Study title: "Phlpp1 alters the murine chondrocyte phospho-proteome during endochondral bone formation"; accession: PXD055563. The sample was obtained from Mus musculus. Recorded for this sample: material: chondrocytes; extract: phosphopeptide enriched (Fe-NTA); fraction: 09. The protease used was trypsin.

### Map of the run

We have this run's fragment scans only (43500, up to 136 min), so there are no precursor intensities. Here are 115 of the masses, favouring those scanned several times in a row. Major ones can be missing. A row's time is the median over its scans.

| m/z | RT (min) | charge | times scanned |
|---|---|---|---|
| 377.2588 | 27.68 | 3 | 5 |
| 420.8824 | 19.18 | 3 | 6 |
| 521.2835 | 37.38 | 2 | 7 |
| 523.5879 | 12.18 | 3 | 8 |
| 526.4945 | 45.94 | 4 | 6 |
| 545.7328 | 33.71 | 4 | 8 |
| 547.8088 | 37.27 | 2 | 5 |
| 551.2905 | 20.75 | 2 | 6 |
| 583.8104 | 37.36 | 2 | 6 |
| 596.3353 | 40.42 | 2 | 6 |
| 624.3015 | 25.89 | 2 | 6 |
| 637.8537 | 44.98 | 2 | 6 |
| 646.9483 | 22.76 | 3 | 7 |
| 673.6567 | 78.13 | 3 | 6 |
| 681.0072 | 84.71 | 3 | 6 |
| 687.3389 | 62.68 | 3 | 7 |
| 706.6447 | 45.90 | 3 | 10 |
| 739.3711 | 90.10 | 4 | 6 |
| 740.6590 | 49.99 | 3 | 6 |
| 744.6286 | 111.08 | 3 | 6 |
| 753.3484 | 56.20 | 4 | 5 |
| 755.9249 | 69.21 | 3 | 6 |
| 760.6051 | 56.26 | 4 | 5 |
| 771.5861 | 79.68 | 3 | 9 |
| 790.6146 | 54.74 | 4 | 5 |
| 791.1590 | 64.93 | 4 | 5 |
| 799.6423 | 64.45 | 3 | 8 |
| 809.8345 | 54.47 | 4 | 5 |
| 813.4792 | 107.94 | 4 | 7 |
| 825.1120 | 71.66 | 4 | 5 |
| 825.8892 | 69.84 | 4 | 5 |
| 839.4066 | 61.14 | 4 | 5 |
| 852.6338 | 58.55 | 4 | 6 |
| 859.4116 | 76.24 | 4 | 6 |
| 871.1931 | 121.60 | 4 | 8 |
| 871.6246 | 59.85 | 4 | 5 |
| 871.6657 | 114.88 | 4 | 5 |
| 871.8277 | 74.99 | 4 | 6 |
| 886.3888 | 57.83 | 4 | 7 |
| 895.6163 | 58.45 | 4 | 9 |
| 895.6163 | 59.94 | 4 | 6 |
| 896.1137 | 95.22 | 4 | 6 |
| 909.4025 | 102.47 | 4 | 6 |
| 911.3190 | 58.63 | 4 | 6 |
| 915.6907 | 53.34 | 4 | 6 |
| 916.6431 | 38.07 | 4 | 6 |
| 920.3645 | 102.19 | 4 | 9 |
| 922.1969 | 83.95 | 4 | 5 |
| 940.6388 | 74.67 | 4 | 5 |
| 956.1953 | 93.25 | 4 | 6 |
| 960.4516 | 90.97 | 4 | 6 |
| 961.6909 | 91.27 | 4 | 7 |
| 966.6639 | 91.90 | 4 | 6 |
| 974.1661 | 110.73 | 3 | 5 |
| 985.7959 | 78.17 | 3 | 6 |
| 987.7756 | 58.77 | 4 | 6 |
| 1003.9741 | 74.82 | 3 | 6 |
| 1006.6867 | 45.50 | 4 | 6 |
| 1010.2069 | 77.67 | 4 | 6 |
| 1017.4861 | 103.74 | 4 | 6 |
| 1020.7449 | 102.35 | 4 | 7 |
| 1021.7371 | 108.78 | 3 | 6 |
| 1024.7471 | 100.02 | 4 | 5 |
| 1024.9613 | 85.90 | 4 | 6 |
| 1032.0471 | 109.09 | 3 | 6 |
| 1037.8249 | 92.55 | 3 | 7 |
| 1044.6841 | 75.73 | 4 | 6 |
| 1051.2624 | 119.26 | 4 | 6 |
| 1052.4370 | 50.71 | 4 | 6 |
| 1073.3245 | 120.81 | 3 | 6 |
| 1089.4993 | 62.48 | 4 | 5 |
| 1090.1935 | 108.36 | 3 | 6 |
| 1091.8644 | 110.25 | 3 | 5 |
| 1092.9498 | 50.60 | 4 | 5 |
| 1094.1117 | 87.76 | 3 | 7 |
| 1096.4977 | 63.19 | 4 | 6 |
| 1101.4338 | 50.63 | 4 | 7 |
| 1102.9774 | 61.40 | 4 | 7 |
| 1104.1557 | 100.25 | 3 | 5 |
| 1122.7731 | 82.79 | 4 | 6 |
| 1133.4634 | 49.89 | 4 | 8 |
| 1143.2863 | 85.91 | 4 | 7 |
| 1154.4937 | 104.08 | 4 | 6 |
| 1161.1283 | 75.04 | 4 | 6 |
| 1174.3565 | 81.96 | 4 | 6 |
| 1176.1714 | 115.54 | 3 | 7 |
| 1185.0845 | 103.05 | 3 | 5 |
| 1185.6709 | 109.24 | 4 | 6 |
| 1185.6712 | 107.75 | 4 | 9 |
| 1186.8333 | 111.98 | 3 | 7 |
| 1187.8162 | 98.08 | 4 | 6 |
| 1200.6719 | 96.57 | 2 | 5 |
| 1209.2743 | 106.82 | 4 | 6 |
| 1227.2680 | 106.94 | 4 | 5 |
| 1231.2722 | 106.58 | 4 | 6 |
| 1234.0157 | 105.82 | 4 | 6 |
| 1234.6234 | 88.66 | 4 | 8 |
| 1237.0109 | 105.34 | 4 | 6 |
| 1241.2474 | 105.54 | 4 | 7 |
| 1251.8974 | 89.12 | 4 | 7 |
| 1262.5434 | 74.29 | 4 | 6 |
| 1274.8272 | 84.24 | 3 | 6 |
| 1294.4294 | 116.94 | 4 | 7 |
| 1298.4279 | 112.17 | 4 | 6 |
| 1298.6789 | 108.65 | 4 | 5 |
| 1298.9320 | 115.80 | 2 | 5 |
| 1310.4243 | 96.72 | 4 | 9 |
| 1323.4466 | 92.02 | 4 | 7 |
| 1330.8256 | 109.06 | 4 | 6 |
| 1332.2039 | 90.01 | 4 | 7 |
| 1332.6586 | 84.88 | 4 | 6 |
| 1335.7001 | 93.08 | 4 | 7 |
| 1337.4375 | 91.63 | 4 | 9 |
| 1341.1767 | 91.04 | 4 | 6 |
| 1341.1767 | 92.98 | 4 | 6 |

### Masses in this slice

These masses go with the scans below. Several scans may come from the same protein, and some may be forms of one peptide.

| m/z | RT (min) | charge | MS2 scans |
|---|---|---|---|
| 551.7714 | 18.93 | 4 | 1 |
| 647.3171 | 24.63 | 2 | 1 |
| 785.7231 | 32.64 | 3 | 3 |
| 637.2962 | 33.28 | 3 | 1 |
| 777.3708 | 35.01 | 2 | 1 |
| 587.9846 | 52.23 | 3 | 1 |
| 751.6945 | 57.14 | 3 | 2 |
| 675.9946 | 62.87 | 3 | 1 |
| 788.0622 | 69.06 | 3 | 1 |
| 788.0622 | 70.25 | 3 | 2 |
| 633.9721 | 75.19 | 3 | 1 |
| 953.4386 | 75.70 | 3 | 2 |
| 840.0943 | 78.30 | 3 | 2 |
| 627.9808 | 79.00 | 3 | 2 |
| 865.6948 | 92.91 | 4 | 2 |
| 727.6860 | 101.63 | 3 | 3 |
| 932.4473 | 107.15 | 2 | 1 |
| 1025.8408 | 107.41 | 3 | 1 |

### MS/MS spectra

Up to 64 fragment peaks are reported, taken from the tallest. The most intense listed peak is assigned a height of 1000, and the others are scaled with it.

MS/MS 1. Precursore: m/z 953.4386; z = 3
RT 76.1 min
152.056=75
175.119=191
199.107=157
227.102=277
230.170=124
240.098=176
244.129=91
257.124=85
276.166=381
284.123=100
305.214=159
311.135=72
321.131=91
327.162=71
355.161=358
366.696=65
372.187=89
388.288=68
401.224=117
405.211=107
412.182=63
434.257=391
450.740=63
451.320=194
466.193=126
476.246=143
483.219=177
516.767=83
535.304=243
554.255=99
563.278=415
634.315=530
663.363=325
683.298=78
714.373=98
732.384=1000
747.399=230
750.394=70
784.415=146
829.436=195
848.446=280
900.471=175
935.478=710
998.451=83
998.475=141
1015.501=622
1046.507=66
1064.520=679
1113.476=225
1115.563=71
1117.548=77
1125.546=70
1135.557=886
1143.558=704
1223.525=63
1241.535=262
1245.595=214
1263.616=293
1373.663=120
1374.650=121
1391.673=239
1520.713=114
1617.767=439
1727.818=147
Identified fragments:
175.119 → y1
276.166 → y2
405.211 → y3
476.246 → y4
563.278 → y5
634.315 → y6
747.399 → y7
848.446 → y8
935.478 → y9
1064.520 → y10
1135.557 → y11
1263.616 → y12
1391.673 → y13
1520.713 → y14
1617.767 → y15
434.257 → b1
535.304 → b2
663.363 → b3
998.451 → b6
1113.476 → b7
1241.535 → b8
1046.507 → y10-18
1117.548 → y11-18
1245.595 → y12-18
1373.663 → y13-18
1374.650 → y13-17
1727.818 → y16-18
732.384 → b4-98
829.436 → b5-98
900.471 → b6-98
1015.501 → b7-98
1143.558 → b8-98
1223.525 → b8-18
199.107 → internal PE-28
227.102 → internal PE
257.124 → internal QQ
284.123 → internal PAD
355.161 → internal QPE
412.182 → internal PADQ
483.219 → internal QPEQ
554.255 → internal PEQQA
683.298 → internal PEQQAE
305.214 → tag ion
Peptide candidates: {"(+304.21)-ETQS(+79.97)PADQPEQQAESTLASAETR": 0.99}

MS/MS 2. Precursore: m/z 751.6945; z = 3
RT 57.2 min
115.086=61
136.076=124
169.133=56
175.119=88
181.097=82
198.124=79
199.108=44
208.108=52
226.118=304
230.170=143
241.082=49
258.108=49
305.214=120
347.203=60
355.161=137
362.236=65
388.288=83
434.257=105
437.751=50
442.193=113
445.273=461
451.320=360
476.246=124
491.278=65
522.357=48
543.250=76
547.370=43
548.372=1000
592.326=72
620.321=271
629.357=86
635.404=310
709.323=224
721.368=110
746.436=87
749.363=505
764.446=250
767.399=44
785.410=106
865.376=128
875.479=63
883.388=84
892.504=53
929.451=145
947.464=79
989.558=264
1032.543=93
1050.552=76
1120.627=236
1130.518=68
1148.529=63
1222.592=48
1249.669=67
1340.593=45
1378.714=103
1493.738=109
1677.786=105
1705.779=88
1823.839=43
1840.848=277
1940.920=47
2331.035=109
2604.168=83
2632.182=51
Identified fragments:
451.320 → y1
548.372 → y2
635.404 → y3
764.446 → y4
892.504 → y5
989.558 → y6
362.236 → b1
543.250 → b2
746.436 → y4-18
875.479 → y5-17
437.751 → y5-18^2
445.273 → b2-98
629.357 → b4-98
709.323 → b4-18
883.388 → b6-98
355.161 → internal PQE
442.193 → internal SPQE
305.214 → tag ion
Peptide candidates: {"(+304.21)-GT(+79.97)PSSS(+79.97)PVSPQESPK(+304.21)": 0.75, "(+304.21)-GT(+79.97)PSS(+79.97)SPVSPQESPK(+304.21)": 0.15}

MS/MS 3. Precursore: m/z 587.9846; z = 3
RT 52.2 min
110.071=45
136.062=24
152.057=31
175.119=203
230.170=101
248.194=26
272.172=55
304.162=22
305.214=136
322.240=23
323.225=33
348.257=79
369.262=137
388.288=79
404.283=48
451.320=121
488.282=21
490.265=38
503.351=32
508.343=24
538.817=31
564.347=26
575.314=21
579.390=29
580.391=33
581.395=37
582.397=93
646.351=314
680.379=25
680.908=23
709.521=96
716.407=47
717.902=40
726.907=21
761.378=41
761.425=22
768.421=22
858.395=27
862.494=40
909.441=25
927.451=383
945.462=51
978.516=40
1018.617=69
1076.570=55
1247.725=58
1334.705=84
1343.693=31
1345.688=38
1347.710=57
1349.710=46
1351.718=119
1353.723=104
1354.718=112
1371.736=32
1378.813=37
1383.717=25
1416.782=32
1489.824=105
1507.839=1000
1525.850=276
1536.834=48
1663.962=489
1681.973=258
Identified fragments:
175.119 → y1
304.162 → y2
488.282 → y4
575.314 → y5
646.351 → y6
761.378 → y7
369.262 → b1^2
1345.688 → b7
927.451 → y9-98
1018.617 → b4-98
1247.725 → b7-98
680.908 → b8-98^2
709.521 → a1
305.214 → tag ion
Peptide candidates: {"(+304.21)-K(+304.21)PS(+79.97)DASAIER": 0.99}

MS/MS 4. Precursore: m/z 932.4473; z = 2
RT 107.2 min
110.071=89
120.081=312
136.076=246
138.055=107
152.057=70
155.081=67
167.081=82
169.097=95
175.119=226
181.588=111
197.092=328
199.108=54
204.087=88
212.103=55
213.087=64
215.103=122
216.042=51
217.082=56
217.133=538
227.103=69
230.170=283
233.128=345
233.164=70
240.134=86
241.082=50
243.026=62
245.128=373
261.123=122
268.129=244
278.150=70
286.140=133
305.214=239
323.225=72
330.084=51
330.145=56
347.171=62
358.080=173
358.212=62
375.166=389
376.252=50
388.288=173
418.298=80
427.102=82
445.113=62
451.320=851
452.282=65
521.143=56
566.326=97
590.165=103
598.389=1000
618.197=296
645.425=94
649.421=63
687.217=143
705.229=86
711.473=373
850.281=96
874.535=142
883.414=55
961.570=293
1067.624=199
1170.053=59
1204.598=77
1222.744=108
Identified fragments:
451.320 → y1
598.389 → y2
711.473 → y3
874.535 → y4
961.570 → y5
1204.598 → y6
215.103 → b2
286.140 → b3
197.092 → b2-18
268.129 → b3-18
375.166 → internal PYN
427.102 → internal NY(+79.97)S-18
445.113 → internal NY(+79.97)S
521.143 → internal YNY(+79.97)
618.197 → internal PYNY(+79.97)
705.229 → internal PYNY(+79.97)S
120.081 → imm F
136.076 → imm Y
216.042 → imm Y(ph)
305.214 → tag ion
Peptide candidates: {"(+42.01)-ATAPYNY(+79.97)SYIFK(+304.21)": 0.90, "(+42.01)-ATAPY(+79.97)NYSYIFK(+304.21)": 0.05}

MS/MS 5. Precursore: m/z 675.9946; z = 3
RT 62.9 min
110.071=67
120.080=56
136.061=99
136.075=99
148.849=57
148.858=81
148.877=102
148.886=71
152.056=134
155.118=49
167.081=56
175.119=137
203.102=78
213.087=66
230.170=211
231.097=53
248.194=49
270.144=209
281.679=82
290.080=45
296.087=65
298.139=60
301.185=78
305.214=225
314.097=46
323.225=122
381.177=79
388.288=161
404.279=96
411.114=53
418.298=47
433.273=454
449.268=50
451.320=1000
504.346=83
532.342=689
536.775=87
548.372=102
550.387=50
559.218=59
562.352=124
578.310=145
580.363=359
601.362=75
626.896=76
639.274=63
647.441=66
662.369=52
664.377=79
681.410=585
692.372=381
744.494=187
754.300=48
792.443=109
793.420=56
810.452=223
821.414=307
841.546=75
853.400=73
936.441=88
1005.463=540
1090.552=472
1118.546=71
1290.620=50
Identified fragments:
451.320 → y1
580.363 → y2
681.410 → y3
810.452 → y4
433.273 → b1
532.342 → b2
692.372 → b3
821.414 → b4
936.441 → b5
562.352 → y2-18
281.679 → y2-18^2
792.443 → y4-18
793.420 → y4-17
1005.463 → b6-98
1118.546 → b7-98
504.346 → a2
664.377 → a3
203.102 → internal ET-28
213.087 → internal ET-18
231.097 → internal ET
290.080 → internal C(+57.02)E
305.214 → tag ion
Peptide candidates: {"(+304.21)-QVC(+57.02)EDS(+79.97)LETEK(+304.21)": 0.99}

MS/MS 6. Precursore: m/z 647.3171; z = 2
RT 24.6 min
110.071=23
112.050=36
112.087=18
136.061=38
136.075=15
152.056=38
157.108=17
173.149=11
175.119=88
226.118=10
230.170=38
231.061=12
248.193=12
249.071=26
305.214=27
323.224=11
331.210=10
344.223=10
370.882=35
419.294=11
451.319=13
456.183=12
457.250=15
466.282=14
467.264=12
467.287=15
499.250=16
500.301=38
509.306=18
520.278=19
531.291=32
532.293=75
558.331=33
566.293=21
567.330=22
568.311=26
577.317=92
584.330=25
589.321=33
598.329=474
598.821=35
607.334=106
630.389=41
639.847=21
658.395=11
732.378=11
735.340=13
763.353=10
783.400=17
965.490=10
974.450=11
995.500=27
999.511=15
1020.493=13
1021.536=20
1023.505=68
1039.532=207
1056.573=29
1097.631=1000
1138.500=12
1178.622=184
Identified fragments: no ion series assigned
Peptide candidates: unknown

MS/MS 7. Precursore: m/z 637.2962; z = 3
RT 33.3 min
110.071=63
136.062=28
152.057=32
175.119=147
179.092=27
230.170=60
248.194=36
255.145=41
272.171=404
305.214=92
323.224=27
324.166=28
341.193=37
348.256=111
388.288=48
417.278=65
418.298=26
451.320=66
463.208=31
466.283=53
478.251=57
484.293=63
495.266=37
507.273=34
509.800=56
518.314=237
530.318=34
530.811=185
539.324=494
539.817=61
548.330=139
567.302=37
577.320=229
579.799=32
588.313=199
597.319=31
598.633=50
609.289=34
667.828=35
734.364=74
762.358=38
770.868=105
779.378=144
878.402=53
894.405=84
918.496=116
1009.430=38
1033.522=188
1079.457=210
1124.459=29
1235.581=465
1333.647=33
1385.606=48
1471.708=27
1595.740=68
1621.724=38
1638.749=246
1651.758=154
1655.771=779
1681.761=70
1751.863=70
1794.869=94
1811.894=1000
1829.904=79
Identified fragments:
175.119 → y1
272.171 → y2
418.298 → b1
918.496 → b5
1033.522 → b6
1235.581 → b8
667.828 → b9^2
1471.708 → b10
255.145 → y2-17
341.193 → y3-98
478.251 → y4-98
577.320 → y5-98
779.378 → y7-98
894.405 → y8-98
1009.430 → y9-98
1124.459 → y10-98
609.289 → b8-18^2
770.868 → b11-98^2
110.071 → imm H
305.214 → tag ion
Peptide candidates: {"(+304.21)-LNRDDDSDVHS(+79.97)PR": 0.99}

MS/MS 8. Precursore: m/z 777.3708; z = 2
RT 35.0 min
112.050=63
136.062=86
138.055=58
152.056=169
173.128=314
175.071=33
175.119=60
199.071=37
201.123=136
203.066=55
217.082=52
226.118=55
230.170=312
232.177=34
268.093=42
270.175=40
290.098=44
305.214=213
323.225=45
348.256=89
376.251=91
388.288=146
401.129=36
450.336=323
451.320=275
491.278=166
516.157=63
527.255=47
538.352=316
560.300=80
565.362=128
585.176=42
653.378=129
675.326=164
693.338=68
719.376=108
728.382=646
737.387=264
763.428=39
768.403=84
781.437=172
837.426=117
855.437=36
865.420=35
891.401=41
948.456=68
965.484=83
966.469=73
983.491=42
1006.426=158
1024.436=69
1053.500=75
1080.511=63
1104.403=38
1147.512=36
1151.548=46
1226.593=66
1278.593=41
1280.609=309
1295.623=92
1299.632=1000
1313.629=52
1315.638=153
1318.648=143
Identified fragments:
451.320 → y1
538.352 → y2
653.378 → y3
781.437 → y4
376.251 → b1
491.278 → b2
763.428 → y4-18
965.484 → y6-98
1080.511 → y7-98
560.300 → b3-98
675.326 → b4-98
348.256 → a1
728.382 → prec-98^2
305.214 → tag ion
Peptide candidates: {"(+304.21)-ADS(+79.97)DQDSK(+304.21)": 0.99}

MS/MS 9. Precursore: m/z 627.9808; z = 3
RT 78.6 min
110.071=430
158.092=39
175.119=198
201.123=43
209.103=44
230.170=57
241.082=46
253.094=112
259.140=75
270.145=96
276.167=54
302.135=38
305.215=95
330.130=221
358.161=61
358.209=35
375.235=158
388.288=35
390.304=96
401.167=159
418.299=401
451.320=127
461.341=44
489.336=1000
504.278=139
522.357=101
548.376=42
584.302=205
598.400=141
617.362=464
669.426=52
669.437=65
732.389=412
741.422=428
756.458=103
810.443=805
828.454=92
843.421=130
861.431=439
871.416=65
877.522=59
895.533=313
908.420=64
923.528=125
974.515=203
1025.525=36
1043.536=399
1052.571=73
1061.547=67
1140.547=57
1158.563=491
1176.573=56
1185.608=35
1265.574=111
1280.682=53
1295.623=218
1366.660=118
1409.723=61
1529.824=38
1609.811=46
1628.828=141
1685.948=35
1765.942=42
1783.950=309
Identified fragments:
175.119 → y1
276.167 → y2
375.235 → y3
504.278 → y4
617.362 → y5
732.389 → y6
861.431 → y7
974.515 → y8
418.299 → b1
489.336 → b2
741.422 → b4
908.420 → b5
1265.574 → b8
158.092 → y1-17
259.140 → y2-17
358.209 → y3-17
843.421 → y7-18
1043.536 → y9-98
1158.563 → y10-98
1295.623 → y11-98
1366.660 → y12-98
810.443 → b5-98
923.528 → b6-98
1052.571 → b7-98
584.302 → b8-98^2
1280.682 → b9-98
1409.723 → b10-98
390.304 → a1
461.341 → a2
598.400 → a3
201.123 → internal VT
209.103 → internal AH
253.094 → internal HD
358.161 → internal LED
110.071 → imm H
305.215 → tag ion
Peptide candidates: {"(+304.21)-LAHDS(+79.97)LEDLEVTR": 0.99}

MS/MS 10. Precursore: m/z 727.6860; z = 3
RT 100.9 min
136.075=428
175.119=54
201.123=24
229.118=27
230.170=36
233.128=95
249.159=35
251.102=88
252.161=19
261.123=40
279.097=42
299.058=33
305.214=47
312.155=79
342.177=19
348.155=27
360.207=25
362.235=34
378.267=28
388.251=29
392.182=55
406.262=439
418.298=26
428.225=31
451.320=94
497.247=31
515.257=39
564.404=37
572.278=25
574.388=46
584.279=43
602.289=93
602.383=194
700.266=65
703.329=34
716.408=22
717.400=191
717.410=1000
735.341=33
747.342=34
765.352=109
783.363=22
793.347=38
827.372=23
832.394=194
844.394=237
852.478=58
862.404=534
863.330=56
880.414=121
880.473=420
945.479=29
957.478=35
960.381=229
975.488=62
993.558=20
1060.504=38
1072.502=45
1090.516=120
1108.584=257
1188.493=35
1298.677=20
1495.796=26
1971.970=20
Identified fragments:
175.119 → y1
700.266 → y6
863.330 → y7
960.381 → y8
1188.493 → y10
406.262 → b1
602.383 → b3
717.410 → b4
880.473 → b5
993.558 → b6
1108.584 → b7
342.177 → y3-17
428.225 → y4-98
515.257 → y5-98
602.289 → y6-98
765.352 → y7-98
862.404 → y8-98
975.488 → y9-98
1090.516 → y10-98
378.267 → a1
574.388 → a3
852.478 → a5
201.123 → internal ID-28
229.118 → internal ID
233.128 → internal PY-28
251.102 → internal YS
261.123 → internal PY
279.097 → internal DY
312.155 → internal PVD
348.155 → internal PYS
392.182 → internal DYI
703.329 → internal PVDYID
136.075 → imm Y
305.214 → tag ion
Peptide candidates: {"(+304.21)-TPVDYIDLPYSSS(+79.97)PSR": 0.85, "(+304.21)-TPVDYIDLPYSS(+79.97)SPSR": 0.10}

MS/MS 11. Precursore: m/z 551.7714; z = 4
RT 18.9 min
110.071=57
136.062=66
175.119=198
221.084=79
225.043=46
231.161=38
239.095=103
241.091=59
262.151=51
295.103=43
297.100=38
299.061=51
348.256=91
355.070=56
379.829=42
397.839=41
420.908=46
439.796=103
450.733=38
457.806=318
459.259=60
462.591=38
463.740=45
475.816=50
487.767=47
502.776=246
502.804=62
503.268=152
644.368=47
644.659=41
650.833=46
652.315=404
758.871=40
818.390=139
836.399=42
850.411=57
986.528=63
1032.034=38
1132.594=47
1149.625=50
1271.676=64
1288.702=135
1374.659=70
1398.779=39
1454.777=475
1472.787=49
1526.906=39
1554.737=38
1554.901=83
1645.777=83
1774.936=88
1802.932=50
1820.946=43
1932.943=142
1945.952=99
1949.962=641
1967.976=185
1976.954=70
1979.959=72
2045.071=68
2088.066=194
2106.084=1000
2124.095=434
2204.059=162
Identified fragments:
175.119 → y1
652.315 → y6
231.161 → b1^2
459.259 → b6^2
1132.594 → b8
1288.702 → b9
462.591 → b10^3
818.390 → y8-98
1374.659 → y13-98
758.871 → y15-98^2
1645.777 → y16-98
644.368 → b3-17
1271.676 → b9-17
1454.777 → b11-98
1802.932 → b15-98
2204.059 → prec
110.071 → imm H
Peptide candidates: {"(+304.21)-REAAANTNRPS(+79.97)PGGHER": 0.99}

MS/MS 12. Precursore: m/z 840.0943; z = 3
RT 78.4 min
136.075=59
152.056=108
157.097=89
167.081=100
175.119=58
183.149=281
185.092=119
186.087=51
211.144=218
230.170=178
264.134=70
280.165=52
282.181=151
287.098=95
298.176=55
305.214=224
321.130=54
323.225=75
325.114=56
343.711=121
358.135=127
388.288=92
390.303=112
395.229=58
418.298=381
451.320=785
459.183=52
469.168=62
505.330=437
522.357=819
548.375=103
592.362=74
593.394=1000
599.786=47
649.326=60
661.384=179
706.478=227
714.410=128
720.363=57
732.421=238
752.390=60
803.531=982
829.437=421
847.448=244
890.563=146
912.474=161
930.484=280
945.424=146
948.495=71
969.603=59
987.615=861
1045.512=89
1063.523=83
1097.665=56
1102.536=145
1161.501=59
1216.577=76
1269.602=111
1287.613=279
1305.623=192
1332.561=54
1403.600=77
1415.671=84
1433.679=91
Identified fragments:
451.320 → y1
522.357 → y2
593.394 → y3
706.478 → y4
803.531 → y5
890.563 → y6
987.615 → y7
418.298 → b1
505.330 → b2
592.362 → b3
945.424 → b6
1161.501 → b8
1332.561 → b10
1403.600 → b11
969.603 → y7-18
1097.665 → y8-18
661.384 → b4-98
732.421 → b5-98
847.448 → b6-98
948.495 → b7-98
1063.523 → b8-98
1305.623 → b11-98
1433.679 → b12-98
390.303 → a1
157.097 → internal PS-28
167.081 → internal PS-18
183.149 → internal PL-28
185.092 → internal PS
186.087 → internal NA
211.144 → internal PL
280.165 → internal SPL-18
282.181 → internal PLA
287.098 → internal N(+0.98)GN
298.176 → internal SPL
358.135 → internal N(+0.98)GNA
395.229 → internal PSPL
305.214 → tag ion
Peptide candidates: {"(+304.21)-LSSS(+79.97)ADTN(+0.98)GNAQPSPLAAK(+304.21)": 0.90}

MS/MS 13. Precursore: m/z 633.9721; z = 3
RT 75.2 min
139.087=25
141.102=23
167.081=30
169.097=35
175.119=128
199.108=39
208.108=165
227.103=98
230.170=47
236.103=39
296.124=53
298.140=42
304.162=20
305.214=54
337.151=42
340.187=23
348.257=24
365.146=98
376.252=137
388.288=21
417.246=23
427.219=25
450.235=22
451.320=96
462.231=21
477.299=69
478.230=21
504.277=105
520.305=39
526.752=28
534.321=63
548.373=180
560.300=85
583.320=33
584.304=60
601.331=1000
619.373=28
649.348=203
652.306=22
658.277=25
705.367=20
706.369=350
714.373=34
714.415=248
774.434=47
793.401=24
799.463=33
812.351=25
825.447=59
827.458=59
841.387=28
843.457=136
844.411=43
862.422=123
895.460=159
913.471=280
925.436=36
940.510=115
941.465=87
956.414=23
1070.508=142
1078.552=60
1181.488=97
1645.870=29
Identified fragments:
175.119 → y1
304.162 → y2
417.246 → y3
504.277 → y4
601.331 → y5
714.415 → y6
843.457 → y7
940.510 → y8
376.252 → b1
477.299 → b2
534.321 → b3
649.348 → b4
706.369 → b5
793.401 → b6
583.320 → y5-18
584.304 → y5-17
825.447 → y7-18
862.422 → b7-98
348.257 → a1
199.108 → internal PE-28
227.103 → internal PE
340.187 → internal PEL
427.219 → internal ELPS
305.214 → tag ion
Peptide candidates: {"(+304.21)-ATGDGSS(+79.97)PELPSLER": 0.99}

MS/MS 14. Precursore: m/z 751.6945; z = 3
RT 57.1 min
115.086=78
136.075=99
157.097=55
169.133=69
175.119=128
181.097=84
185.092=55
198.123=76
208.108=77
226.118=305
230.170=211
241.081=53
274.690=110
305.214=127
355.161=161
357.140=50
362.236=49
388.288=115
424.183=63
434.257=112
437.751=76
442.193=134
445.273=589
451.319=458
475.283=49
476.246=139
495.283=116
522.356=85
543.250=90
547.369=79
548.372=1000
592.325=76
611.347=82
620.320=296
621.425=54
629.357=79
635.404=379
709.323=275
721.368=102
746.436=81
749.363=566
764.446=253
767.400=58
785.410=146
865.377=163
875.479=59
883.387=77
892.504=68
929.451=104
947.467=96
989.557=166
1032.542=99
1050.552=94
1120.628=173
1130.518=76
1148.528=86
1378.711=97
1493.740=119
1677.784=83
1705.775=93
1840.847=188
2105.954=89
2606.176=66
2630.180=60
Identified fragments:
451.319 → y1
548.372 → y2
274.690 → y2^2
635.404 → y3
764.446 → y4
892.504 → y5
989.557 → y6
495.283 → y6^2
362.236 → b1
543.250 → b2
746.436 → y4-18
875.479 → y5-17
437.751 → y5-18^2
445.273 → b2-98
629.357 → b4-98
709.323 → b4-18
883.387 → b6-98
157.097 → internal PS-28
185.092 → internal PS
198.123 → internal PQ-28
226.118 → internal PQ
355.161 → internal PQE
442.193 → internal SPQE
305.214 → tag ion
Peptide candidates: {"(+304.21)-GT(+79.97)PSSS(+79.97)PVSPQESPK(+304.21)": 0.75, "(+304.21)-GT(+79.97)PSS(+79.97)SPVSPQESPK(+304.21)": 0.15}

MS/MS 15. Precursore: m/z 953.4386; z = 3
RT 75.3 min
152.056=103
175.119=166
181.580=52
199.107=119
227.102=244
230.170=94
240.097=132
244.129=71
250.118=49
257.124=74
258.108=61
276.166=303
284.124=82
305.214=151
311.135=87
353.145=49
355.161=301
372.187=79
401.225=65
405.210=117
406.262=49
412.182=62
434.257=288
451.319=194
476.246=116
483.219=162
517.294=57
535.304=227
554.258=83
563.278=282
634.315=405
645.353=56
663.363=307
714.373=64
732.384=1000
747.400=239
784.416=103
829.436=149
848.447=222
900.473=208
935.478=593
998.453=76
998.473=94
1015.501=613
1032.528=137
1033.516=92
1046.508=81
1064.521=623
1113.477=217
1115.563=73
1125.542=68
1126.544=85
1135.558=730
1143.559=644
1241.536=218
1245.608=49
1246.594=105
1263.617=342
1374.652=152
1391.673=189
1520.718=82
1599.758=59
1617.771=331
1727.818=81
Same precursor as scan 1. The peaks in common include scan 1's y8, y9, y10, y11, y12, y13, y14 and y15.
Identified fragments:
175.119 → y1
276.166 → y2
405.210 → y3
476.246 → y4
563.278 → y5
634.315 → y6
747.400 → y7
848.447 → y8
935.478 → y9
1064.521 → y10
1135.558 → y11
1263.617 → y12
1391.673 → y13
1520.718 → y14
1617.771 → y15
434.257 → b1
535.304 → b2
663.363 → b3
998.453 → b6
1113.477 → b7
1241.536 → b8
1046.508 → y10-18
1245.608 → y12-18
1246.594 → y12-17
1374.652 → y13-17
1599.758 → y15-18
1727.818 → y16-18
517.294 → b2-18
645.353 → b3-18
732.384 → b4-98
829.436 → b5-98
900.473 → b6-98
1015.501 → b7-98
1143.559 → b8-98
406.262 → a1
199.107 → internal PE-28
227.102 → internal PE
240.097 → internal EQ-18
257.124 → internal QQ
258.108 → internal EQ
284.124 → internal PAD
355.161 → internal QPE
412.182 → internal PADQ
483.219 → internal QPEQ
554.258 → internal PEQQA
305.214 → tag ion
Peptide candidates: {"(+304.21)-ETQS(+79.97)PADQPEQQAESTLASAETR": 0.99}

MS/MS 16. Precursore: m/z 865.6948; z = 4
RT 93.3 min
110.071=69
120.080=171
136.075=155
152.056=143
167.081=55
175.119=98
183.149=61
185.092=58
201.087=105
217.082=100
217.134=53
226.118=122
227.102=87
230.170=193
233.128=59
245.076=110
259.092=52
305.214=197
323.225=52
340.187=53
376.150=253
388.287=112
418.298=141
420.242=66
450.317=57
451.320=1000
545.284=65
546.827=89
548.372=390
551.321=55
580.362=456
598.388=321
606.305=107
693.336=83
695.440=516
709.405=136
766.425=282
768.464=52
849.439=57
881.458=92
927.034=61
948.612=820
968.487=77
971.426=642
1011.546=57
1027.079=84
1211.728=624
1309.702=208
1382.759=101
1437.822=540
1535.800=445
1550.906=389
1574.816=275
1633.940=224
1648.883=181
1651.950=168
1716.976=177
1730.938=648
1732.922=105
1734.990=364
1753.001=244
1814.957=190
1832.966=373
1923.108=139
Identified fragments:
451.320 → y1
580.362 → y2
709.405 → y3
766.425 → y4
418.298 → b1
1309.702 → b5
1535.800 → b7
1648.883 → b8
1211.728 → b5-98
1437.822 → b7-98
1550.906 → b8-98
1651.950 → b9-98
1753.001 → b10-98
1832.966 → b10-18
1923.108 → b12-98
201.087 → internal AE
217.082 → internal ES
227.102 → internal EP
245.076 → internal DE
259.092 → internal EE
340.187 → internal PEL
136.075 → imm Y
305.214 → tag ion
Peptide candidates: {"(+304.21)-LYK(+304.21)S(+79.97)EPELTTVAEVDESNGEEK(+304.21)": 0.99}

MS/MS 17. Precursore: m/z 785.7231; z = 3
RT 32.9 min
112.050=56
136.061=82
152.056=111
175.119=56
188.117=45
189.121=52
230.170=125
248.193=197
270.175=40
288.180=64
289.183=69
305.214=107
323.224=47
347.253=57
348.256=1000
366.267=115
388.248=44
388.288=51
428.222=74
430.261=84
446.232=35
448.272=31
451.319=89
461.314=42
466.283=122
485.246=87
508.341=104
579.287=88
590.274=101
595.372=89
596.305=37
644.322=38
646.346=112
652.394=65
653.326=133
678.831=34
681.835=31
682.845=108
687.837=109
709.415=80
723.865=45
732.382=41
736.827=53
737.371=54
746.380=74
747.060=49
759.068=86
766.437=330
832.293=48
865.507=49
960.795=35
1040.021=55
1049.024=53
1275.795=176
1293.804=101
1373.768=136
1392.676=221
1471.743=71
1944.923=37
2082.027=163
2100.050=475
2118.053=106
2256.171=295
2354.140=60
Identified fragments:
451.319 → y1
508.341 → y2
595.372 → y3
652.394 → y4
709.415 → y5
766.437 → y6
865.507 → y7
461.314 → b1
289.183 → y3-18^2
596.305 → b10-98^2
653.326 → b11-98^2
1392.676 → b12-98
736.827 → b12-18^2
746.380 → b13-98^2
305.214 → tag ion
Peptide candidates: {"(+304.21)-RTNSTGGSS(+79.97)GNSVGGGSGK(+304.21)": 0.45, "(+304.21)-RTNSTGGS(+79.97)SGNSVGGGSGK(+304.21)": 0.40, "(+304.21)-RTNST(+79.97)GGSSGNSVGGGSGK(+304.21)": 0.05}

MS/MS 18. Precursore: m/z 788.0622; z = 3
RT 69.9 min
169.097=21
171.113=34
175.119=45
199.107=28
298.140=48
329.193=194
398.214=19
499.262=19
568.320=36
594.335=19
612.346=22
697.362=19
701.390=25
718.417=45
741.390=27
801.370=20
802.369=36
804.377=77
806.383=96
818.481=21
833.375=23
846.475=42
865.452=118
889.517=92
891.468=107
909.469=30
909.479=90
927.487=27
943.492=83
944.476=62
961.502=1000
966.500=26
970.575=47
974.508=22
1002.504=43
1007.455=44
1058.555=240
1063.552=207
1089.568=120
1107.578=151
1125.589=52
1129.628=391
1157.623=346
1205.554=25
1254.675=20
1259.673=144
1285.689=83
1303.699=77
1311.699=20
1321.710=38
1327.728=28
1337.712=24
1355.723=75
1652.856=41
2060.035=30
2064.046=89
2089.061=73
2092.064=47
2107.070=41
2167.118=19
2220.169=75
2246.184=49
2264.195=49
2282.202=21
Identified fragments:
175.119 → y1
329.193 → y3
1007.455 → y9
1205.554 → y11
718.417 → b4
846.475 → b5
961.502 → b6
1058.555 → b7
1157.623 → b8
1254.675 → b9
1355.723 → b10
1652.856 → b13
398.214 → y4-98
499.262 → y5-98
612.346 → y6-98
741.390 → y7-98
909.479 → y9-98
1107.578 → y11-98
1303.699 → y13-98
701.390 → b4-17
943.492 → b6-18
944.476 → b6-17
1337.712 → b10-18
818.481 → a5
1129.628 → a8
1327.728 → a10
169.097 → internal PA
171.113 → internal PT-28
199.107 → internal PT
298.140 → internal PAE
Peptide candidates: {"(+304.21)-RAGEQDPVPTPAELTS(+79.97)PGR": 0.95}

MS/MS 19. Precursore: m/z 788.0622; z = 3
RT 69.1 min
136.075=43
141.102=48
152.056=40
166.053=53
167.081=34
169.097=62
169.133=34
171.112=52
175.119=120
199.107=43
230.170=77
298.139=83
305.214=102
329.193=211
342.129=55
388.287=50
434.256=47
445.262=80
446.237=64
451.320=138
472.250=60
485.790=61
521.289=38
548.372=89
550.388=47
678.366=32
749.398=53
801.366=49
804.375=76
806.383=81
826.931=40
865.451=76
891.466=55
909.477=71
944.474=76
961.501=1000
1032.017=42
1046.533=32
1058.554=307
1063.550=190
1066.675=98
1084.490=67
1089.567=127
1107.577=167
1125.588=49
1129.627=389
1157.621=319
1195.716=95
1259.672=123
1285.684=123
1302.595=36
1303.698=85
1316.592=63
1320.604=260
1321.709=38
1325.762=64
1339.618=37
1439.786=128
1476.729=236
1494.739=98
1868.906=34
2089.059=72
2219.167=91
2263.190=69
The same precursor as scan 18. Shared peaks include that scan's b6, b7, b8, y1 and y3.
Identified fragments:
175.119 → y1
329.193 → y3
961.501 → b6
1058.554 → b7
1157.621 → b8
678.366 → b10^2
826.931 → b13^2
909.477 → y9-98
1107.577 → y11-98
1303.698 → y13-98
944.474 → b6-17
472.250 → b6-18^2
1129.627 → a8
298.139 → internal PAE
305.214 → tag ion
Peptide candidates: {"(+304.21)-RAGEQDPVPTPAELTS(+79.97)PGR": 0.80, "(+304.21)-RAGEQDPVPTPAELT(+79.97)SPGR": 0.10}

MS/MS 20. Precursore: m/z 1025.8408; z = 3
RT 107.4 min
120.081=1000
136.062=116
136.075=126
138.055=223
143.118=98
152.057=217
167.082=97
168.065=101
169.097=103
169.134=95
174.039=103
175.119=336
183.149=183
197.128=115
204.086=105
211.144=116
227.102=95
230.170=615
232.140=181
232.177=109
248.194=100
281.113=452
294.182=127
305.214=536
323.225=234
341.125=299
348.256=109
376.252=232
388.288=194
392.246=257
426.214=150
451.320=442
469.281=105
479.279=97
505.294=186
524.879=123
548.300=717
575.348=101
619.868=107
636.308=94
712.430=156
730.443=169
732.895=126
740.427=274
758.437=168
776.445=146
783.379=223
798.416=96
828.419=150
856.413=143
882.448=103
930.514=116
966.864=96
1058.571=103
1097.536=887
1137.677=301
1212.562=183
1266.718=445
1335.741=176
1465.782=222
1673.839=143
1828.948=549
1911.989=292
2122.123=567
Identified fragments:
175.119 → y1
232.140 → y2
636.308 → y6
783.379 → y7
882.448 → y8
1097.536 → y11
1212.562 → y12
1828.948 → y15
392.246 → b1
479.279 → b2
856.413 → b5
1911.989 → y16-98
2122.123 → y18-98
548.300 → b3-98
758.437 → b5-98
828.419 → a5
120.081 → imm F
305.214 → tag ion
Peptide candidates: {"(+304.21)-SSS(+79.97)PIPLT(+79.97)PSK(+304.21)DGSAVFAGFEGR": 0.98}

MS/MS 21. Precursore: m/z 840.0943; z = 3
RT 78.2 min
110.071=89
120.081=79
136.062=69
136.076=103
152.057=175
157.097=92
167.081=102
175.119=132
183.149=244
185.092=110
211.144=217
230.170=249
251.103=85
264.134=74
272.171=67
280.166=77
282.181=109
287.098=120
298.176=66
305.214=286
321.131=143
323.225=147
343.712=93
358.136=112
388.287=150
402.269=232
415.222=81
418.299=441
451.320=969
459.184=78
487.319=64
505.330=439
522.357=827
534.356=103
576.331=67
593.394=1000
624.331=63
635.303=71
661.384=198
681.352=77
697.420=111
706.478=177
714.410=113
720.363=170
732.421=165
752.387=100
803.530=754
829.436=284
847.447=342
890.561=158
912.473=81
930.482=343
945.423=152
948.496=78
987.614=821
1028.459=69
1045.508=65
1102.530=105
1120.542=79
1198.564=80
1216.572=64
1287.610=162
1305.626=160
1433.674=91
Same precursor as scan 12 and at about the same time. Shared peaks include scan 12's b6, y1, y2, y3, y4, y5, y6 and y7.
Identified fragments:
451.320 → y1
522.357 → y2
593.394 → y3
706.478 → y4
803.530 → y5
402.269 → y5^2
890.561 → y6
987.614 → y7
418.299 → b1
505.330 → b2
945.423 → b6
487.319 → b2-18
661.384 → b4-98
732.421 → b5-98
847.447 → b6-98
948.496 → b7-98
1028.459 → b7-18
1120.542 → b9-98
1305.626 → b11-98
1433.674 → b12-98
157.097 → internal PS-28
167.081 → internal PS-18
183.149 → internal PL-28
185.092 → internal PS
211.144 → internal PL
280.166 → internal SPL-18
282.181 → internal PLA
287.098 → internal N(+0.98)GN
298.176 → internal SPL
358.136 → internal N(+0.98)GNA
305.214 → tag ion
Peptide candidates: {"(+304.21)-LSSS(+79.97)ADTN(+0.98)GNAQPSPLAAK(+304.21)": 0.85}

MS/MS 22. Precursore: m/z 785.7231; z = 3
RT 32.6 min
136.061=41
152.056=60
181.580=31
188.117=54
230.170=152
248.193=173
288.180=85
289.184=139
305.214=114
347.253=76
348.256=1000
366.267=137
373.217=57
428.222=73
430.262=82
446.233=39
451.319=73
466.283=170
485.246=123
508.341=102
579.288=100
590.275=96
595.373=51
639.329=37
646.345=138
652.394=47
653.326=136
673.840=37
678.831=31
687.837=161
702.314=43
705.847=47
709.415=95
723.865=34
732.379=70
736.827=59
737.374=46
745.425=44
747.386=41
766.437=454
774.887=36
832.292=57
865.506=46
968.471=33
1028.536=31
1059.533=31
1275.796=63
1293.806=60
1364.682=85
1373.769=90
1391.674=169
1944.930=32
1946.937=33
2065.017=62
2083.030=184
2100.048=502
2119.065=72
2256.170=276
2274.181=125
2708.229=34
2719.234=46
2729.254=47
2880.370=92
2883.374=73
Identified fragments:
451.319 → y1
508.341 → y2
595.373 → y3
652.394 → y4
709.415 → y5
766.437 → y6
865.506 → y7
702.314 → b11^2
289.184 → y3-18^2
745.425 → b4-98
373.217 → b4-98^2
653.326 → b11-98^2
736.827 → b12-18^2
774.887 → b14-98^2
305.214 → tag ion
Peptide candidates: {"(+304.21)-RTNS(+79.97)TGGSSGNSVGGGSGK(+304.21)": 0.65, "(+304.21)-RT(+79.97)NSTGGSSGNSVGGGSGK(+304.21)": 0.15, "(+304.21)-RTNSTGGSS(+79.97)GNSVGGGSGK(+304.21)": 0.10, "(+304.21)-RTNSTGGS(+79.97)SGNSVGGGSGK(+304.21)": 0.05}

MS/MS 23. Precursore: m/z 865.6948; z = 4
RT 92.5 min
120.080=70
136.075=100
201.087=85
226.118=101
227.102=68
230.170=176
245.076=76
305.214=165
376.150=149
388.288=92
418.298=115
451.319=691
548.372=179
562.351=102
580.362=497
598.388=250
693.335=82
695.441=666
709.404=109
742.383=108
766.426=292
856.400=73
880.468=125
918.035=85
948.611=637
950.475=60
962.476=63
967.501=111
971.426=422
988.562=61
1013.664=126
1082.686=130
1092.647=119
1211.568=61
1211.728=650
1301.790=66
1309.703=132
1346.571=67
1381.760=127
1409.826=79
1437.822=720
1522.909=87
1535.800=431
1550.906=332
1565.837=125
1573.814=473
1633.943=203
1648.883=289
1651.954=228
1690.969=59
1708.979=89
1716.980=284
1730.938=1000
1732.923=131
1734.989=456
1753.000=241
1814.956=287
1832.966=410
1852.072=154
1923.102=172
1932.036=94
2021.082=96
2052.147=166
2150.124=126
The same precursor as scan 16. Shared peaks include scan 16's b1, b5, b7, b8, y1, y2, y3 and y4.
Identified fragments:
451.319 → y1
580.362 → y2
709.404 → y3
766.426 → y4
880.468 → y5
967.501 → y6
1211.568 → y8
418.298 → b1
1013.664 → b3
1309.703 → b5
1535.800 → b7
1648.883 → b8
2021.082 → b12
2150.124 → b13
562.351 → y2-18
950.475 → y6-17
1082.686 → b4-98
1211.728 → b5-98
1437.822 → b7-98
1550.906 → b8-98
1651.954 → b9-98
1753.000 → b10-98
1832.966 → b10-18
1852.072 → b11-98
1932.036 → b11-18
1923.102 → b12-98
2052.147 → b13-98
201.087 → internal AE
227.102 → internal EP
245.076 → internal DE
136.075 → imm Y
305.214 → tag ion
Peptide candidates: {"(+304.21)-LYK(+304.21)S(+79.97)EPELTTVAEVDESNGEEK(+304.21)": 0.99}

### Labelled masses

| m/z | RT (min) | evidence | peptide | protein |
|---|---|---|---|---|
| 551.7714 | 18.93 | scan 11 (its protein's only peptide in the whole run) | (+304.21)-REAAANTNRPS(+79.97)PGGHER | Nupr1 (rests on one peptide) |
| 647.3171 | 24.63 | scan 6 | unknown | - |
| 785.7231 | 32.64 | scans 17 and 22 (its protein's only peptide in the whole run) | (+304.21)-RTNS(+79.97)TGGSSGNSVGGGSGK(+304.21) (site uncertain) | Erc1 (rests on one peptide) |
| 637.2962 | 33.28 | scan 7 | (+304.21)-LNRDDDSDVHS(+79.97)PR | Sorbs1 |
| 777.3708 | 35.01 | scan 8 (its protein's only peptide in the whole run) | (+304.21)-ADS(+79.97)DQDSK(+304.21) | Plcd3 (rests on one peptide) |
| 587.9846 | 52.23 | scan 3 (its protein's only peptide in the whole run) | (+304.21)-K(+304.21)PS(+79.97)DASAIER | Usp6nl (rests on one peptide) |
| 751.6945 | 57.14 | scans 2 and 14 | (+304.21)-GT(+79.97)PSSS(+79.97)PVSPQESPK(+304.21) (site uncertain) | Sorbs1 |
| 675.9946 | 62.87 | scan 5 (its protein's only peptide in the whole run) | (+304.21)-QVC(+57.02)EDS(+79.97)LETEK(+304.21) | Toe1 (rests on one peptide) |
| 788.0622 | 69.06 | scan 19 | (+304.21)-RAGEQDPVPTPAELTS(+79.97)PGR (site uncertain) | Sorbs1 |
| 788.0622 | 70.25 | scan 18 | (+304.21)-RAGEQDPVPTPAELTS(+79.97)PGR | Sorbs1 |
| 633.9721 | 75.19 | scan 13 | (+304.21)-ATGDGSS(+79.97)PELPSLER | Znf106 |
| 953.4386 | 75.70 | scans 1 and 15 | (+304.21)-ETQS(+79.97)PADQPEQQAESTLASAETR | Znf106 |
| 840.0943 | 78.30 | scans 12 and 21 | (+304.21)-LSSS(+79.97)ADTN(+0.98)GNAQPSPLAAK(+304.21) | Sorbs1 |
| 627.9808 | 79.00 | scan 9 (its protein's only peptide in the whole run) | (+304.21)-LAHDS(+79.97)LEDLEVTR | Atp13a3 (rests on one peptide) |
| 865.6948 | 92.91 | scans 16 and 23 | (+304.21)-LYK(+304.21)S(+79.97)EPELTTVAEVDESNGEEK(+304.21) | Plekha5 |
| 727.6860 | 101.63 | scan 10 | (+304.21)-TPVDYIDLPYSSS(+79.97)PSR (site uncertain) | Sorbs1 |
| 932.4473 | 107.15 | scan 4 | (+42.01)-ATAPYNY(+79.97)SYIFK(+304.21) (site uncertain) | Rab14 |
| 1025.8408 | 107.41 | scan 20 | (+304.21)-SSS(+79.97)PIPLT(+79.97)PSK(+304.21)DGSAVFAGFEGR | Msl3 |

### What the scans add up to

- Scans 1, 13 and 15: 2 peptides of Zinc finger protein 106 (Znf106, O88466). These scans cover residues 1035-1049 and 1336-1358 of its 1888 residues.
- Scans 2, 7, 10, 12, 14, 18, 19 and 21: 5 peptides of C-Cbl associated protein (Sorbs1, A0A1L7NR63). These scans cover residues 50-64, 74-92, 171-189, 241-253 and 639-654 of its 760 residues.